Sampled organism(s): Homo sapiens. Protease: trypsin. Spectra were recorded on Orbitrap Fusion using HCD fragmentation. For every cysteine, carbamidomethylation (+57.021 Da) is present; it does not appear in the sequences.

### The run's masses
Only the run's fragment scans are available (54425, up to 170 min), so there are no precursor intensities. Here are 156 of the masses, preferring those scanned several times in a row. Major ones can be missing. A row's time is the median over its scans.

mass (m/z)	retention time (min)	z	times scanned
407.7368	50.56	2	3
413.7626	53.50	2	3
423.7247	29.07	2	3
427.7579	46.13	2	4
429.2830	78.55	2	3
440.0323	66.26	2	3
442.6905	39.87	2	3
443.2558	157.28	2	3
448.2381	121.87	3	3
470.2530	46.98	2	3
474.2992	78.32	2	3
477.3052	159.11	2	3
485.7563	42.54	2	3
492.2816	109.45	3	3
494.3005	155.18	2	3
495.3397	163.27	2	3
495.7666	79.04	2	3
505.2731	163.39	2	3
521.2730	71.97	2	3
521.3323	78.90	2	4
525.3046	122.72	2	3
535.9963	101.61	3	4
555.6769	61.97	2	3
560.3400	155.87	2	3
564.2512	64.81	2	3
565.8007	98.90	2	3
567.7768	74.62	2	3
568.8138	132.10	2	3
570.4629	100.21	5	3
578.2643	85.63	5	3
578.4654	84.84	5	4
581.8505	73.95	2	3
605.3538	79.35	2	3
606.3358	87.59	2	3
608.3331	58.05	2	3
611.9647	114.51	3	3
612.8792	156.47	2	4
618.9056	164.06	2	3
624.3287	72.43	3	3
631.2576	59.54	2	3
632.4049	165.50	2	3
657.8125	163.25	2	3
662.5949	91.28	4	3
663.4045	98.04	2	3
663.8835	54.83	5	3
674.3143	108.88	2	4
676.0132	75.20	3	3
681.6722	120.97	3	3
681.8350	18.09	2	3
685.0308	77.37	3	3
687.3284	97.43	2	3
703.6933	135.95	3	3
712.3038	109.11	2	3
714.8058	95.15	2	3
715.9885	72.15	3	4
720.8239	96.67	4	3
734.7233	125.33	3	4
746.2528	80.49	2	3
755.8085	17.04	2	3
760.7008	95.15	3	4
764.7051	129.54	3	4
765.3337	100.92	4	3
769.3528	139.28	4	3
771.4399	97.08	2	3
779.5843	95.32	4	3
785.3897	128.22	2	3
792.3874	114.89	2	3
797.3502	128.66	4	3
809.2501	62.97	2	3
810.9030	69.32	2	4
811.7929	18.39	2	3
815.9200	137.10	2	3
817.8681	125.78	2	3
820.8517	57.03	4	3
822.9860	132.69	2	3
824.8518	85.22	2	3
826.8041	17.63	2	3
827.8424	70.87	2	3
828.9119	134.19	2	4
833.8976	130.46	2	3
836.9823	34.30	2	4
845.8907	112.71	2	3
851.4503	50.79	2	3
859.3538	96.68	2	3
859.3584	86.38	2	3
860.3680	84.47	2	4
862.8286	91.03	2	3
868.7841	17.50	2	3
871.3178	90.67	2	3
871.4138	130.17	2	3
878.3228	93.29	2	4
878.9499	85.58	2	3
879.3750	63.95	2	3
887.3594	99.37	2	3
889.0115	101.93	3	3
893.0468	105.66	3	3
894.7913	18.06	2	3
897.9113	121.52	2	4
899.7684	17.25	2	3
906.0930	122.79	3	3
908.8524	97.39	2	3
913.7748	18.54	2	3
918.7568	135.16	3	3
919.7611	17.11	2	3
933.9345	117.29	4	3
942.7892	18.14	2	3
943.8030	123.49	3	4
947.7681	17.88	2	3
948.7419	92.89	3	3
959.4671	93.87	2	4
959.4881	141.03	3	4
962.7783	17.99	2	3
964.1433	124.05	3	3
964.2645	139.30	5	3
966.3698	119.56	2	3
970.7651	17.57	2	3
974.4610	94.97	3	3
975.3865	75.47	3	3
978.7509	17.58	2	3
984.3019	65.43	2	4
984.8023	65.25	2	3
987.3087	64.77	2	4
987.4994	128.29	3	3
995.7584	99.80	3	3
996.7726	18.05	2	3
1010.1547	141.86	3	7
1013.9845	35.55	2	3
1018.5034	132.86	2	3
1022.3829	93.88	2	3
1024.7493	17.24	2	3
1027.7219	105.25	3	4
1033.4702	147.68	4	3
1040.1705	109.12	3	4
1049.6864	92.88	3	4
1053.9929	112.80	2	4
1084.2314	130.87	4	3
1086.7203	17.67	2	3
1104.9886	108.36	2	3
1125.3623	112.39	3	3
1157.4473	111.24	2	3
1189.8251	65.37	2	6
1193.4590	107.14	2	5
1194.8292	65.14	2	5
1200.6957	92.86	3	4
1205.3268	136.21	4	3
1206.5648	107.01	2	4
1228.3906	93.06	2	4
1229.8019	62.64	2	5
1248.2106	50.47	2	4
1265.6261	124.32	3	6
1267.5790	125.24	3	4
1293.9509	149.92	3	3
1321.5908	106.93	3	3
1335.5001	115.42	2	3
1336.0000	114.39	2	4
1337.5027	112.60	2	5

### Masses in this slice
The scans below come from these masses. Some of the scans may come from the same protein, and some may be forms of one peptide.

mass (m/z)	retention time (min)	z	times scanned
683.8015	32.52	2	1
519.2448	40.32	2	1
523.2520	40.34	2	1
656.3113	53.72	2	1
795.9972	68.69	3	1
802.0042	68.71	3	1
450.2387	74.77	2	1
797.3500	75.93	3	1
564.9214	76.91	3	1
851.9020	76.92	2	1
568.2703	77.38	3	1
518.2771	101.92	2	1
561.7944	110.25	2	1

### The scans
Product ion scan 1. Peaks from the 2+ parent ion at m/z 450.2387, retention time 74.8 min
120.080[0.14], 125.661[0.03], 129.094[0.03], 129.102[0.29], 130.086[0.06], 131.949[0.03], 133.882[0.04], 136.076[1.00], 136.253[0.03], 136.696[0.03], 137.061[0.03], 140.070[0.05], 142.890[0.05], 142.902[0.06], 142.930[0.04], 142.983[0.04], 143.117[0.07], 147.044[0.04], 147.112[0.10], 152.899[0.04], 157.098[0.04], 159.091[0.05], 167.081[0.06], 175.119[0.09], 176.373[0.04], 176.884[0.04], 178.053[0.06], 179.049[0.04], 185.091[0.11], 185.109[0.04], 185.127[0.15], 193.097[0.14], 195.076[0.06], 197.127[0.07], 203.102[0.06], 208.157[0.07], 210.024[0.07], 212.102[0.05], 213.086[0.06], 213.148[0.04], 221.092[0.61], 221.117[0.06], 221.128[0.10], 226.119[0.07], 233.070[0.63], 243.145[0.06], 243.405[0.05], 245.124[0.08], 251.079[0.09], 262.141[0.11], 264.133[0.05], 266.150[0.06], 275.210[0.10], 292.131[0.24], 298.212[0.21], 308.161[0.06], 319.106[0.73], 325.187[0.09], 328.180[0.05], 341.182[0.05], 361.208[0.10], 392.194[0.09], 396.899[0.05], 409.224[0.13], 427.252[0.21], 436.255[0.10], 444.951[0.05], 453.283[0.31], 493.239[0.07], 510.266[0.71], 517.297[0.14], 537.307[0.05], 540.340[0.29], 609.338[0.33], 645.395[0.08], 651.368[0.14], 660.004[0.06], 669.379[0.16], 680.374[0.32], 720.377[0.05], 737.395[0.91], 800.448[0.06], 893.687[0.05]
Possible peptides:
1. ETELELR(+10) (85%)
Source protein: Dynactin subunit 1 (DCTN1, Q14203)
Assignments: y1 at 185.127, y2 at 298.212, y3 at 427.252, y4 at 540.340, y5 at 669.379, y5-H2O at 651.368, b2-H2O at 213.086, a2 at 203.102

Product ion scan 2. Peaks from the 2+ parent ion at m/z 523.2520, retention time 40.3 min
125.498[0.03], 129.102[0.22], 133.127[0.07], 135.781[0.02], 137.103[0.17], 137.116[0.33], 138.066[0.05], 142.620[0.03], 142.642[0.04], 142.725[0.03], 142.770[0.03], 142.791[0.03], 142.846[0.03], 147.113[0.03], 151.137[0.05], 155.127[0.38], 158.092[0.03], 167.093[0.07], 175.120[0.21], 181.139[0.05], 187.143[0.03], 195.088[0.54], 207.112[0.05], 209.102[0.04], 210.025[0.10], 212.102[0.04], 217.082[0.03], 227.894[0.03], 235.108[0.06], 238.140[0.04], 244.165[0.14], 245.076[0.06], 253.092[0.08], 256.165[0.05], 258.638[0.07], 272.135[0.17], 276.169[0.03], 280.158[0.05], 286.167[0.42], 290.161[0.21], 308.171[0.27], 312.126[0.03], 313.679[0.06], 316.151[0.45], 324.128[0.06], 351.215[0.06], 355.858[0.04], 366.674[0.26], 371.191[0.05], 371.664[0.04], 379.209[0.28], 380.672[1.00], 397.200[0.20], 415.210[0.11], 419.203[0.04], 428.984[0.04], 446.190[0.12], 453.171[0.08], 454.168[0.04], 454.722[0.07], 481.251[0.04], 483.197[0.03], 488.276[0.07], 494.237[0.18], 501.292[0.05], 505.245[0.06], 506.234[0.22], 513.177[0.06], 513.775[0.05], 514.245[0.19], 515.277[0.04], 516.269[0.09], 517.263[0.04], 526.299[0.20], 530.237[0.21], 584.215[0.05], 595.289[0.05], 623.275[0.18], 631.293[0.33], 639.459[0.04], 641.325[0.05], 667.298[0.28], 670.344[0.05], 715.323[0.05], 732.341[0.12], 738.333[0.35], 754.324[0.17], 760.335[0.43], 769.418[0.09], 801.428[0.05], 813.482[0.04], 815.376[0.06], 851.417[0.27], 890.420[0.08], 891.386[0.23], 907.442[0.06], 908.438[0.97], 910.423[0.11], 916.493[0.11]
Possible peptides:
1. HGLAHDEMK(+8) (99%)
Source protein: Thyroid hormone receptor-associated protein 3 (THRAP3, Q9Y2W1)
Assignments: y1 at 155.127, y2 at 286.167, y3 at 415.210, y4 at 530.237, y5 at 667.298, y6 at 738.333, y7 at 851.417, y8 at 908.438, y8^2 at 454.722, b2 at 195.088, b3 at 308.171, b4 at 379.209, b5 at 516.269, b5^2 at 258.638, b6 at 631.293, b6^2 at 316.151, b7 at 760.335, b7^2 at 380.672, b8 at 891.386, b8^2 at 446.190, y1-H2O at 137.116, y3-H2O at 397.200, y8-H2O at 890.420, b3-H2O at 290.161, b7-H2O^2 at 371.664, a2 at 167.093, a4 at 351.215, a5 at 488.276, a7 at 732.341, precursor-H2O^2 at 514.245, int AH at 209.102, int DE-CO at 217.082, int DE at 245.076, int HD at 253.092, int AHD at 324.128, int AHDE at 453.171, int HDEM at 513.177

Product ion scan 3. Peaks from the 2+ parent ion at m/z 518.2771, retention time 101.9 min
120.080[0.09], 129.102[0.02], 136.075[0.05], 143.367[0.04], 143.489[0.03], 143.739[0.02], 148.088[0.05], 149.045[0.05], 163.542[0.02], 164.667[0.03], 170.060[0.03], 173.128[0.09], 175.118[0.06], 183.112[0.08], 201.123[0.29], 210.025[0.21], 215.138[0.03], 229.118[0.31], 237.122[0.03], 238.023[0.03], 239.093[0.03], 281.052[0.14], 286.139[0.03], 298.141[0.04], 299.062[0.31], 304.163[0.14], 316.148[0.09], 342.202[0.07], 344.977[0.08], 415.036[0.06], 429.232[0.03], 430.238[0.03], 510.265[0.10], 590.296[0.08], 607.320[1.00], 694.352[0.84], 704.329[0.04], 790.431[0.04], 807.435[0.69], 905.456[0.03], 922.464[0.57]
Possible peptides:
1. IDISPSTFR (99%)
Source protein: Thyroid hormone receptor-associated protein 3 (THRAP3, Q9Y2W1)
Assignments: y1 at 175.118, y4 at 510.265, y5 at 607.320, y5^2 at 304.163, y6 at 694.352, y7 at 807.435, y8 at 922.464, b2 at 229.118, b3 at 342.202, b4 at 429.232, y5-NH3 at 590.296, a2 at 201.123, int PST at 286.139, int DIS-H2O at 298.141, int DIS at 316.148, immonium F at 120.080

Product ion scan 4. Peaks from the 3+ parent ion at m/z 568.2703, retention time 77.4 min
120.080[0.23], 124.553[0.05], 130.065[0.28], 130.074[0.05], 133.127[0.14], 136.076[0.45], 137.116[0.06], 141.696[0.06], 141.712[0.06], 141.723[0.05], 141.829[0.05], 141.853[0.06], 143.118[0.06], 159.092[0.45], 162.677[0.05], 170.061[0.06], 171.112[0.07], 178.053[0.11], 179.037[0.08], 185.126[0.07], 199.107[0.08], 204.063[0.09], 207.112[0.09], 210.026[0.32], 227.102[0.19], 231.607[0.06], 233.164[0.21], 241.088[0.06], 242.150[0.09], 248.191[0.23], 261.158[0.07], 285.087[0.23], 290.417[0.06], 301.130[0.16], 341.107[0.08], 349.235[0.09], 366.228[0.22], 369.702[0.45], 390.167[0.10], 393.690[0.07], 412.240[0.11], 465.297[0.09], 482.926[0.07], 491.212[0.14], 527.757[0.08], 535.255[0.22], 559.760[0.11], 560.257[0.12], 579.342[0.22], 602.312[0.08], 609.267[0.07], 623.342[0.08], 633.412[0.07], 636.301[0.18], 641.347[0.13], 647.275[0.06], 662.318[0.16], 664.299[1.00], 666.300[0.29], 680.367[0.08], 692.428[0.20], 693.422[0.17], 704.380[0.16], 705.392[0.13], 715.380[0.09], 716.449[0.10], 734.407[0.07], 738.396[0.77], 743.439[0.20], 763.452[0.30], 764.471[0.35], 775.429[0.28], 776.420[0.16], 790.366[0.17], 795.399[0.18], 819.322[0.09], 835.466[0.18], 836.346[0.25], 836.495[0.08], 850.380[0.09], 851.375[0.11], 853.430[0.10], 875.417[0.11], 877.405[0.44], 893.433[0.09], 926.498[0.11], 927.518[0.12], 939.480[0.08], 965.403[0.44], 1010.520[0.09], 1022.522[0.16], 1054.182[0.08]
Possible peptides:
1. NR(+6)EEEWDPEYTPK(+4) (99%)
Source protein: Thyroid hormone receptor-associated protein 3 (THRAP3, Q9Y2W1)
Assignments: y2 at 248.191, y3 at 349.235, y5 at 641.347, y6 at 738.396, y6^2 at 369.702, y7 at 853.430, b4 at 535.255, b5 at 664.299, b6 at 850.380, b7 at 965.403, y1-H2O at 133.127, y5-H2O at 623.342, b5-NH3 at 647.275, a5 at 636.301, int PEY at 390.167, int PEYT at 491.212, immonium Y at 136.076, immonium W at 159.092

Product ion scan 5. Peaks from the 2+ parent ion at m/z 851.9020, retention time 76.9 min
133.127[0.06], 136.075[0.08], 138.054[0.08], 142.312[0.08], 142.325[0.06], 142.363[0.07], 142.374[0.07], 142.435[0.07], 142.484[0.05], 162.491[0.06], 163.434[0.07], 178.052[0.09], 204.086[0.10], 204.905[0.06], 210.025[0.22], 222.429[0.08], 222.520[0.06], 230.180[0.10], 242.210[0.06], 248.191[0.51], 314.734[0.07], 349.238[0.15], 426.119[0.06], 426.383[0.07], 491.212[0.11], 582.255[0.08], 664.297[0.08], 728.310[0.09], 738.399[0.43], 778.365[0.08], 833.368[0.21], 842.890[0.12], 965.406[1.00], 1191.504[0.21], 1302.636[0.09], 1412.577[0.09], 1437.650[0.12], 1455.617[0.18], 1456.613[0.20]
Same neutral mass as scan 4, at another charge and at about the same time. The peaks in common include scan 4's b5, b7, y2, y3 and y6.
Possible peptides:
1. NR(+6)EEEWDPEYTPK(+4) (80%)
Source protein: Thyroid hormone receptor-associated protein 3 (THRAP3, Q9Y2W1), if the peptide is right
Assignments: y2 at 248.191, y3 at 349.238, y6 at 738.399, b5 at 664.297, b7 at 965.406, b9 at 1191.504, b11 at 1455.617, b11^2 at 728.310, y1-H2O at 133.127, y2-H2O at 230.180, precursor-H2O^2 at 842.890, int PEYT at 491.212, immonium Y at 136.075, b11 M+1 at 1456.613

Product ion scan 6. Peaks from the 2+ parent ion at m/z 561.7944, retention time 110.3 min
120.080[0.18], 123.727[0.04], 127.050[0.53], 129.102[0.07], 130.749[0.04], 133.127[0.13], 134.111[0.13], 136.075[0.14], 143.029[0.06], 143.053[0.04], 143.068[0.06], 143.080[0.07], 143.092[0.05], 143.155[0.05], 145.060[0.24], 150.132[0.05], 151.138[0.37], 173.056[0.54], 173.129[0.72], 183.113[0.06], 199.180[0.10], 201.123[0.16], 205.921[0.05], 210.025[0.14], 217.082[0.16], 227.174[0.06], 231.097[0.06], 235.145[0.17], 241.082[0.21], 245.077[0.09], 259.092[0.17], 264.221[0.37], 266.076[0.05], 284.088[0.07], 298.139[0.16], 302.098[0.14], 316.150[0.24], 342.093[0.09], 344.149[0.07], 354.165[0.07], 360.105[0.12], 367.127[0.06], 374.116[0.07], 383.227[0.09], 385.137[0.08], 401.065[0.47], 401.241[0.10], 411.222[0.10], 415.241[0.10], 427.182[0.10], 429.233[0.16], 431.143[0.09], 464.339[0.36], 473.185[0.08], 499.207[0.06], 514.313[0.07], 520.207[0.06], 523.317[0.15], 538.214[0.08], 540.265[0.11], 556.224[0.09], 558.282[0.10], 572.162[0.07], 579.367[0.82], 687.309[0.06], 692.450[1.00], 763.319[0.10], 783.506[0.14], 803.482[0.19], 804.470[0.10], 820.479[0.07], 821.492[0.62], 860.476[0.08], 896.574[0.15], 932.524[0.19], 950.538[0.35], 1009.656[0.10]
Possible peptides:
1. GDEELDSLIK(+4) (99%)
Source protein: Histone H2A.Z (H2AZ1, P0C0S5) (or a close relative)
Assignments: y1 at 151.138, y2 at 264.221, y4 at 464.339, y5 at 579.367, y6 at 692.450, y7 at 821.492, y8 at 950.538, b2 at 173.056, b3 at 302.098, b4 at 431.143, y1-H2O at 133.127, y1-NH3 at 134.111, y7-H2O at 803.482, y7-NH3 at 804.470, y8-H2O at 932.524, b3-H2O at 284.088, a2 at 145.060, int SL-CO at 173.129, int SL-H2O at 183.113, int LI-CO at 199.180, int SL at 201.123, int DE-CO at 217.082, int LI at 227.174, int EE-CO at 231.097, int EE-H2O at 241.082, int DE at 245.077, int EE at 259.092, int LDS-H2O at 298.139, int LDS at 316.150, int LDSL at 429.233

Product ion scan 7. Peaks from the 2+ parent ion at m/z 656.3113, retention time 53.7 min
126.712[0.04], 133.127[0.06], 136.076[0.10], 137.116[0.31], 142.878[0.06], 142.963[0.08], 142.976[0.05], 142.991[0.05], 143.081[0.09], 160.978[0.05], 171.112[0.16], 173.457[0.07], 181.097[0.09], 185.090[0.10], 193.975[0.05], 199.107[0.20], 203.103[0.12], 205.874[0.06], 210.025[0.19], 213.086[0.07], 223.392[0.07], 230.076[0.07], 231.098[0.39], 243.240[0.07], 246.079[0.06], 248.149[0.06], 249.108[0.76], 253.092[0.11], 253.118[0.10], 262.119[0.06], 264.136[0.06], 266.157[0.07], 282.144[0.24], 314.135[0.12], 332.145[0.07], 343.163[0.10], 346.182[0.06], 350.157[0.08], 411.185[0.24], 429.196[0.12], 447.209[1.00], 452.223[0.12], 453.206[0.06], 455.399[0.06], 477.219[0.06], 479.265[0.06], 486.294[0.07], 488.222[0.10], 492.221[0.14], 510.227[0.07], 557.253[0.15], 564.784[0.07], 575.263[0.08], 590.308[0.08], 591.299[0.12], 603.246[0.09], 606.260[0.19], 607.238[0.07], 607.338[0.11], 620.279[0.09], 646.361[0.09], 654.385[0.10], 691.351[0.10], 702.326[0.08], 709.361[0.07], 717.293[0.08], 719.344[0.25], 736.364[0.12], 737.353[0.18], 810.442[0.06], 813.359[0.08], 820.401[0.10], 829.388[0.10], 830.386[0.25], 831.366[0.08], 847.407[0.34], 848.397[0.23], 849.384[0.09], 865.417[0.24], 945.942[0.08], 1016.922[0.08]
Possible peptides:
1. EEK(+8)DNIQPTTE (98%)
Source protein: Thyroid hormone receptor-associated protein 3 (THRAP3, Q9Y2W1)
Assignments: y2 at 249.108, y3 at 350.157, y4 at 447.209, y5 at 575.263, b4 at 510.227, b6 at 737.353, b7 at 865.417, y3-H2O at 332.145, y4-H2O at 429.196, y5-H2O at 557.253, b4-H2O at 492.221, b5-H2O at 606.260, b5-NH3 at 607.238, b6-H2O at 719.344, b7-H2O at 847.407, b7-NH3 at 848.397, a2 at 231.098, a6 at 709.361, int PT-CO at 171.112, int PT-H2O at 181.097, int TT-H2O at 185.090, int PT at 199.107, int TT at 203.103, int DN at 230.076, int EK(+8)-H2O at 248.149, int EK(+8) at 266.157, int DNI at 343.163

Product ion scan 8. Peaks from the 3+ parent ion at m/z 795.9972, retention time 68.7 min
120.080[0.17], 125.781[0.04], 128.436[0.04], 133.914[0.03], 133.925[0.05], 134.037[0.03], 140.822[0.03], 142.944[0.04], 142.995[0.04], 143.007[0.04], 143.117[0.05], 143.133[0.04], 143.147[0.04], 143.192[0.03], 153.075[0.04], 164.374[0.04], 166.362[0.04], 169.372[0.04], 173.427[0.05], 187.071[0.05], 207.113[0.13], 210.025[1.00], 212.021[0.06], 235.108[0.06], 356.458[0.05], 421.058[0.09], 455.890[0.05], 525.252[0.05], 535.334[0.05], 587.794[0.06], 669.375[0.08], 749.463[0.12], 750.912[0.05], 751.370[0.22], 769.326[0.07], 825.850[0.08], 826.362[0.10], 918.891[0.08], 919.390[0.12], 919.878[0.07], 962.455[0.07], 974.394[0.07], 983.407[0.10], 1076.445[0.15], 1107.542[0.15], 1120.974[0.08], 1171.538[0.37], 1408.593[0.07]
Possible peptides:
1. FSGEEGEIEDDESGTENREEK (90%)
Source protein: Thyroid hormone receptor-associated protein 3 (THRAP3, Q9Y2W1)
Assignments: y8 at 962.455, y9^2 at 525.252, y12 at 1408.593, y13^2 at 769.326, y14^2 at 825.850, y16^2 at 918.891, y17^2 at 983.407, y19^2 at 1076.445, b2 at 235.108, y17-H2O^2 at 974.394, a2 at 207.113, immonium F at 120.080, y16^2 M+1 at 919.390

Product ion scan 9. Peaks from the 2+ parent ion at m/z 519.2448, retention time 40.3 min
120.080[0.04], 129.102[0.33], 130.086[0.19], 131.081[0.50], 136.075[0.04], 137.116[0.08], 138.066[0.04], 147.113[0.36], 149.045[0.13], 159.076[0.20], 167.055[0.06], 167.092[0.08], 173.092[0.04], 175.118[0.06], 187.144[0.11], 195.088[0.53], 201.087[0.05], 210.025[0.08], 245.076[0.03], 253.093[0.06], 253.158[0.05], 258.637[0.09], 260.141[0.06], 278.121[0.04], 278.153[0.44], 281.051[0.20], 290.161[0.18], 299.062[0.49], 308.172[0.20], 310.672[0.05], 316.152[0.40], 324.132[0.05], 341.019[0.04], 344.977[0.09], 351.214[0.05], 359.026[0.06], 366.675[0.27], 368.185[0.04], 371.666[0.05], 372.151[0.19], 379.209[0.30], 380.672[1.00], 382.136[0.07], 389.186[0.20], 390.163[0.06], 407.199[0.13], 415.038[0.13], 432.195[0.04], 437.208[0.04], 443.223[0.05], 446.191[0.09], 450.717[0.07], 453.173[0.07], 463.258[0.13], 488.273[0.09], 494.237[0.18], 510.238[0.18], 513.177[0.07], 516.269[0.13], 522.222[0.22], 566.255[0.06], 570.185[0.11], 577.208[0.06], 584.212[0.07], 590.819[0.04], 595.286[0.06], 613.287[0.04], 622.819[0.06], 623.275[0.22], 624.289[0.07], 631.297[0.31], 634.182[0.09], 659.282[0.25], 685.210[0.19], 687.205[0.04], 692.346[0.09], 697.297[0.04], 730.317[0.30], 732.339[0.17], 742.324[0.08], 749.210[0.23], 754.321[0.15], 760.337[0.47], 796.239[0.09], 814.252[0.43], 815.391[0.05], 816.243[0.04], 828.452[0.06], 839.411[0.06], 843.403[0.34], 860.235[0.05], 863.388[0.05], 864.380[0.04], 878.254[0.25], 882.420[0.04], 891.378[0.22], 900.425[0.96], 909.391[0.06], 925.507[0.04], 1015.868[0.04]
Compared with scan 2, this peptide measures about 8.01 Da lighter. Shared peaks include that scan's b5, b5^2, b6, b6^2, b7, b7^2, b8 and b8^2. Moved by the same mass: that scan's y1 to 147.113, y2 to 278.153, y3 to 407.199, y4 to 522.222, y5 to 659.282.
Possible peptides:
1. HGLAHDEMK (99%)
Source protein: Thyroid hormone receptor-associated protein 3 (THRAP3, Q9Y2W1)
Assignments: y1 at 147.113, y2 at 278.153, y3 at 407.199, y4 at 522.222, y5 at 659.282, y6 at 730.317, y7 at 843.403, y8 at 900.425, y8^2 at 450.717, b2 at 195.088, b3 at 308.172, b4 at 379.209, b5 at 516.269, b5^2 at 258.637, b6 at 631.297, b6^2 at 316.152, b7 at 760.337, b7^2 at 380.672, b8 at 891.378, b8^2 at 446.191, y1-H2O at 129.102, y1-NH3 at 130.086, y2-H2O at 260.141, y3-H2O at 389.186, y8-H2O at 882.420, b3-H2O at 290.161, b6-H2O at 613.287, b7-H2O at 742.324, b7-H2O^2 at 371.666, a2 at 167.092, a4 at 351.214, a5 at 488.273, a7 at 732.339, a8 at 863.388, precursor-H2O^2 at 510.238, int DE at 245.076, int HD at 253.093, int AHD at 324.132, int HDE at 382.136, int AHDE at 453.173, int HDEM at 513.177

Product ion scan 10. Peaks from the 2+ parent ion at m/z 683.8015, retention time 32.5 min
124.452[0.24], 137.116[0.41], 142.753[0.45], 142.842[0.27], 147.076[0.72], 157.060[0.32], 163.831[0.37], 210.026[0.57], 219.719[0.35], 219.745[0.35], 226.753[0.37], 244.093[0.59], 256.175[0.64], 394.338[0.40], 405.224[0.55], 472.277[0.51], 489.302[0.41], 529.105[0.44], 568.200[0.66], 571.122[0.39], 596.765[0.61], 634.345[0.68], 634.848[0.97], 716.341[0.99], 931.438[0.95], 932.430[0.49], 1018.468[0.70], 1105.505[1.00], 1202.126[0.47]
Possible peptides:
1. SSSSSSQSSHSYK(+8) (99%)
Source protein: Thyroid hormone receptor-associated protein 3 (THRAP3, Q9Y2W1)
Assignments: y3 at 405.224, y6 at 716.341, y8 at 931.438, y9 at 1018.468, y10 at 1105.505, y11^2 at 596.765, y1-H2O at 137.116, b2-H2O at 157.060, b3-H2O at 244.093, a2 at 147.076

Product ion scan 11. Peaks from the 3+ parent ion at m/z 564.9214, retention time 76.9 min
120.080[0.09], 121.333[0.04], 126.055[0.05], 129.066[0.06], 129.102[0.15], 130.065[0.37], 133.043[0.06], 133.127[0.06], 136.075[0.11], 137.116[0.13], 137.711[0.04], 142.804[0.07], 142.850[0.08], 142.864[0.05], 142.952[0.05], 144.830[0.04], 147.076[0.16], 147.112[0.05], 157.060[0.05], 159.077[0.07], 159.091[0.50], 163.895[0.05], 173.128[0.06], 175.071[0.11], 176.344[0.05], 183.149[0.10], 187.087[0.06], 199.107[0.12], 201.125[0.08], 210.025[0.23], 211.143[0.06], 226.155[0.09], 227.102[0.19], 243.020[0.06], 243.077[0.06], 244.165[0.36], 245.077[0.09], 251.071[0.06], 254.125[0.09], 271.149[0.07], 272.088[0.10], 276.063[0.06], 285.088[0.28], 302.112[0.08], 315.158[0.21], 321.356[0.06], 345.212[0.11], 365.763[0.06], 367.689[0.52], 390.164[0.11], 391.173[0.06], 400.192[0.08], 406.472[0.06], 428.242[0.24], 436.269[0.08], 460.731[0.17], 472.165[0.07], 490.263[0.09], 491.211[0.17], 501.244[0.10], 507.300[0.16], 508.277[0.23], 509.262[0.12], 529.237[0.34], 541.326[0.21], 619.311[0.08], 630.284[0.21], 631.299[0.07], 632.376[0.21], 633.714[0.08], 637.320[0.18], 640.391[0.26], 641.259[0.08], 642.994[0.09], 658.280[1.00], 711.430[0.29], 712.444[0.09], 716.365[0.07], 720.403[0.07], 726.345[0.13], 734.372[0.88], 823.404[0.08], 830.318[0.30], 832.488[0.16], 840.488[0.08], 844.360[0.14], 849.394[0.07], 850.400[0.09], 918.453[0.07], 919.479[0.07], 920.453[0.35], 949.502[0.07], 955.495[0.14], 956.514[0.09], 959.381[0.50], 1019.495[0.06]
Possible peptides:
1. NREEEWDPEYTPK (99%)
Source protein: Thyroid hormone receptor-associated protein 3 (THRAP3, Q9Y2W1)
Assignments: y1 at 147.112, y2 at 244.165, y3 at 345.212, y4 at 508.277, y5 at 637.320, y6 at 734.372, y6^2 at 367.689, y7 at 849.394, b2 at 271.149, b3 at 400.192, b4 at 529.237, b5 at 658.280, b6 at 844.360, b7 at 959.381, y1-H2O at 129.102, y2-H2O at 226.155, y4-H2O at 490.263, y5-H2O at 619.311, y6-H2O at 716.365, b2-NH3 at 254.125, b5-NH3 at 641.259, a4 at 501.244, a5 at 630.284, int PEY at 390.164, int PEYT at 491.211, immonium Y at 136.075, immonium W at 159.091

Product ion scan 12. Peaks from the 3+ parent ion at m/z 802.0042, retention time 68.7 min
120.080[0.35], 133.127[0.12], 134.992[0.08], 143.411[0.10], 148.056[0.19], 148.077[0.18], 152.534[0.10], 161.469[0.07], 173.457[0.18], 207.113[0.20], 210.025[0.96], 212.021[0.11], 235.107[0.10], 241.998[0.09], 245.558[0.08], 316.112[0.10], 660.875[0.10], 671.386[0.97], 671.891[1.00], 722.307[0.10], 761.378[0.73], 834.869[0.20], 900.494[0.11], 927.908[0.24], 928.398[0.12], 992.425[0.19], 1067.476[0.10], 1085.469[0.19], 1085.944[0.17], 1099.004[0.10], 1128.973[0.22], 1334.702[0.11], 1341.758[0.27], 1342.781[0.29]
Relative to scan 8, the neutral mass is about 18.02 Da heavier. Recurring here: that scan's b2. Shifted by that mass, divided by the ion's charge: scan 8's y14^2 to 834.869, y16^2 to 927.908, y17^2 to 992.425, y19^2 to 1085.469.
Possible peptides:
1. FSGEEGEIEDDESGTENR(+10)EEK(+8) (90%)
Source protein: Thyroid hormone receptor-associated protein 3 (THRAP3, Q9Y2W1)
Assignments: y3^2 at 207.113, y14^2 at 834.869, y16^2 at 927.908, y17^2 at 992.425, y19^2 at 1085.469, y20^2 at 1128.973, b2 at 235.107, immonium F at 120.080

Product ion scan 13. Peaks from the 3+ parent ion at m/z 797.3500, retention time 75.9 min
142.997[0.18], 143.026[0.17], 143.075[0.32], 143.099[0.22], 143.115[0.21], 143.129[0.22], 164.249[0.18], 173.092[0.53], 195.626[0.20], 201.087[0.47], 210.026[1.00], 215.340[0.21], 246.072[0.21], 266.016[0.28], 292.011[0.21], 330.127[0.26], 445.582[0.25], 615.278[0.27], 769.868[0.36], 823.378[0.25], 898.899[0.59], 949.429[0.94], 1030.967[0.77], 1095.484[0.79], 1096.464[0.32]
Possible peptides:
1. AEEYTEETEER(+6)EESTTGFDK(+4) (90%)
Source protein: Thyroid hormone receptor-associated protein 3 (THRAP3, Q9Y2W1)
Assignments: y13^2 at 769.868, y15^2 at 898.899, y16^2 at 949.429, y17^2 at 1030.967, y18^2 at 1095.484, b2 at 201.087, b3 at 330.127, a2 at 173.092

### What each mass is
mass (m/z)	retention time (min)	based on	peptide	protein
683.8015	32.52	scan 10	SSSSSSQSSHSYK(+8)	THRAP3
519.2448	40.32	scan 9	HGLAHDEMK	THRAP3
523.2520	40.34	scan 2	HGLAHDEMK(+8)	THRAP3
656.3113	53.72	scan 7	EEK(+8)DNIQPTTE	THRAP3
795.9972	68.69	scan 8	FSGEEGEIEDDESGTENREEK	THRAP3
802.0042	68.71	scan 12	FSGEEGEIEDDESGTENR(+10)EEK(+8)	THRAP3
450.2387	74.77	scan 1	ETELELR(+10)	DCTN1
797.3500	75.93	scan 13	AEEYTEETEER(+6)EESTTGFDK(+4)	THRAP3
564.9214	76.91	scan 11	NREEEWDPEYTPK	THRAP3
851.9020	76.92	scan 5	NR(+6)EEEWDPEYTPK(+4) (uncertain)	THRAP3, if the peptide is right
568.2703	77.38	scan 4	NR(+6)EEEWDPEYTPK(+4)	THRAP3
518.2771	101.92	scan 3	IDISPSTFR	THRAP3
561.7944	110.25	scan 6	GDEELDSLIK(+4)	H2AZ1 (or a close relative)

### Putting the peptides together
- Scans 2, 3, 4, 7, 8, 9, 10, 11, 12 and 13: 7 peptides of Thyroid hormone receptor-associated protein 3 (THRAP3, Q9Y2W1). These scans cover residues 679-687, 689-697, 779-811, 864-876 and 927-955 of its 955 residues. Scan 5 may belong here too.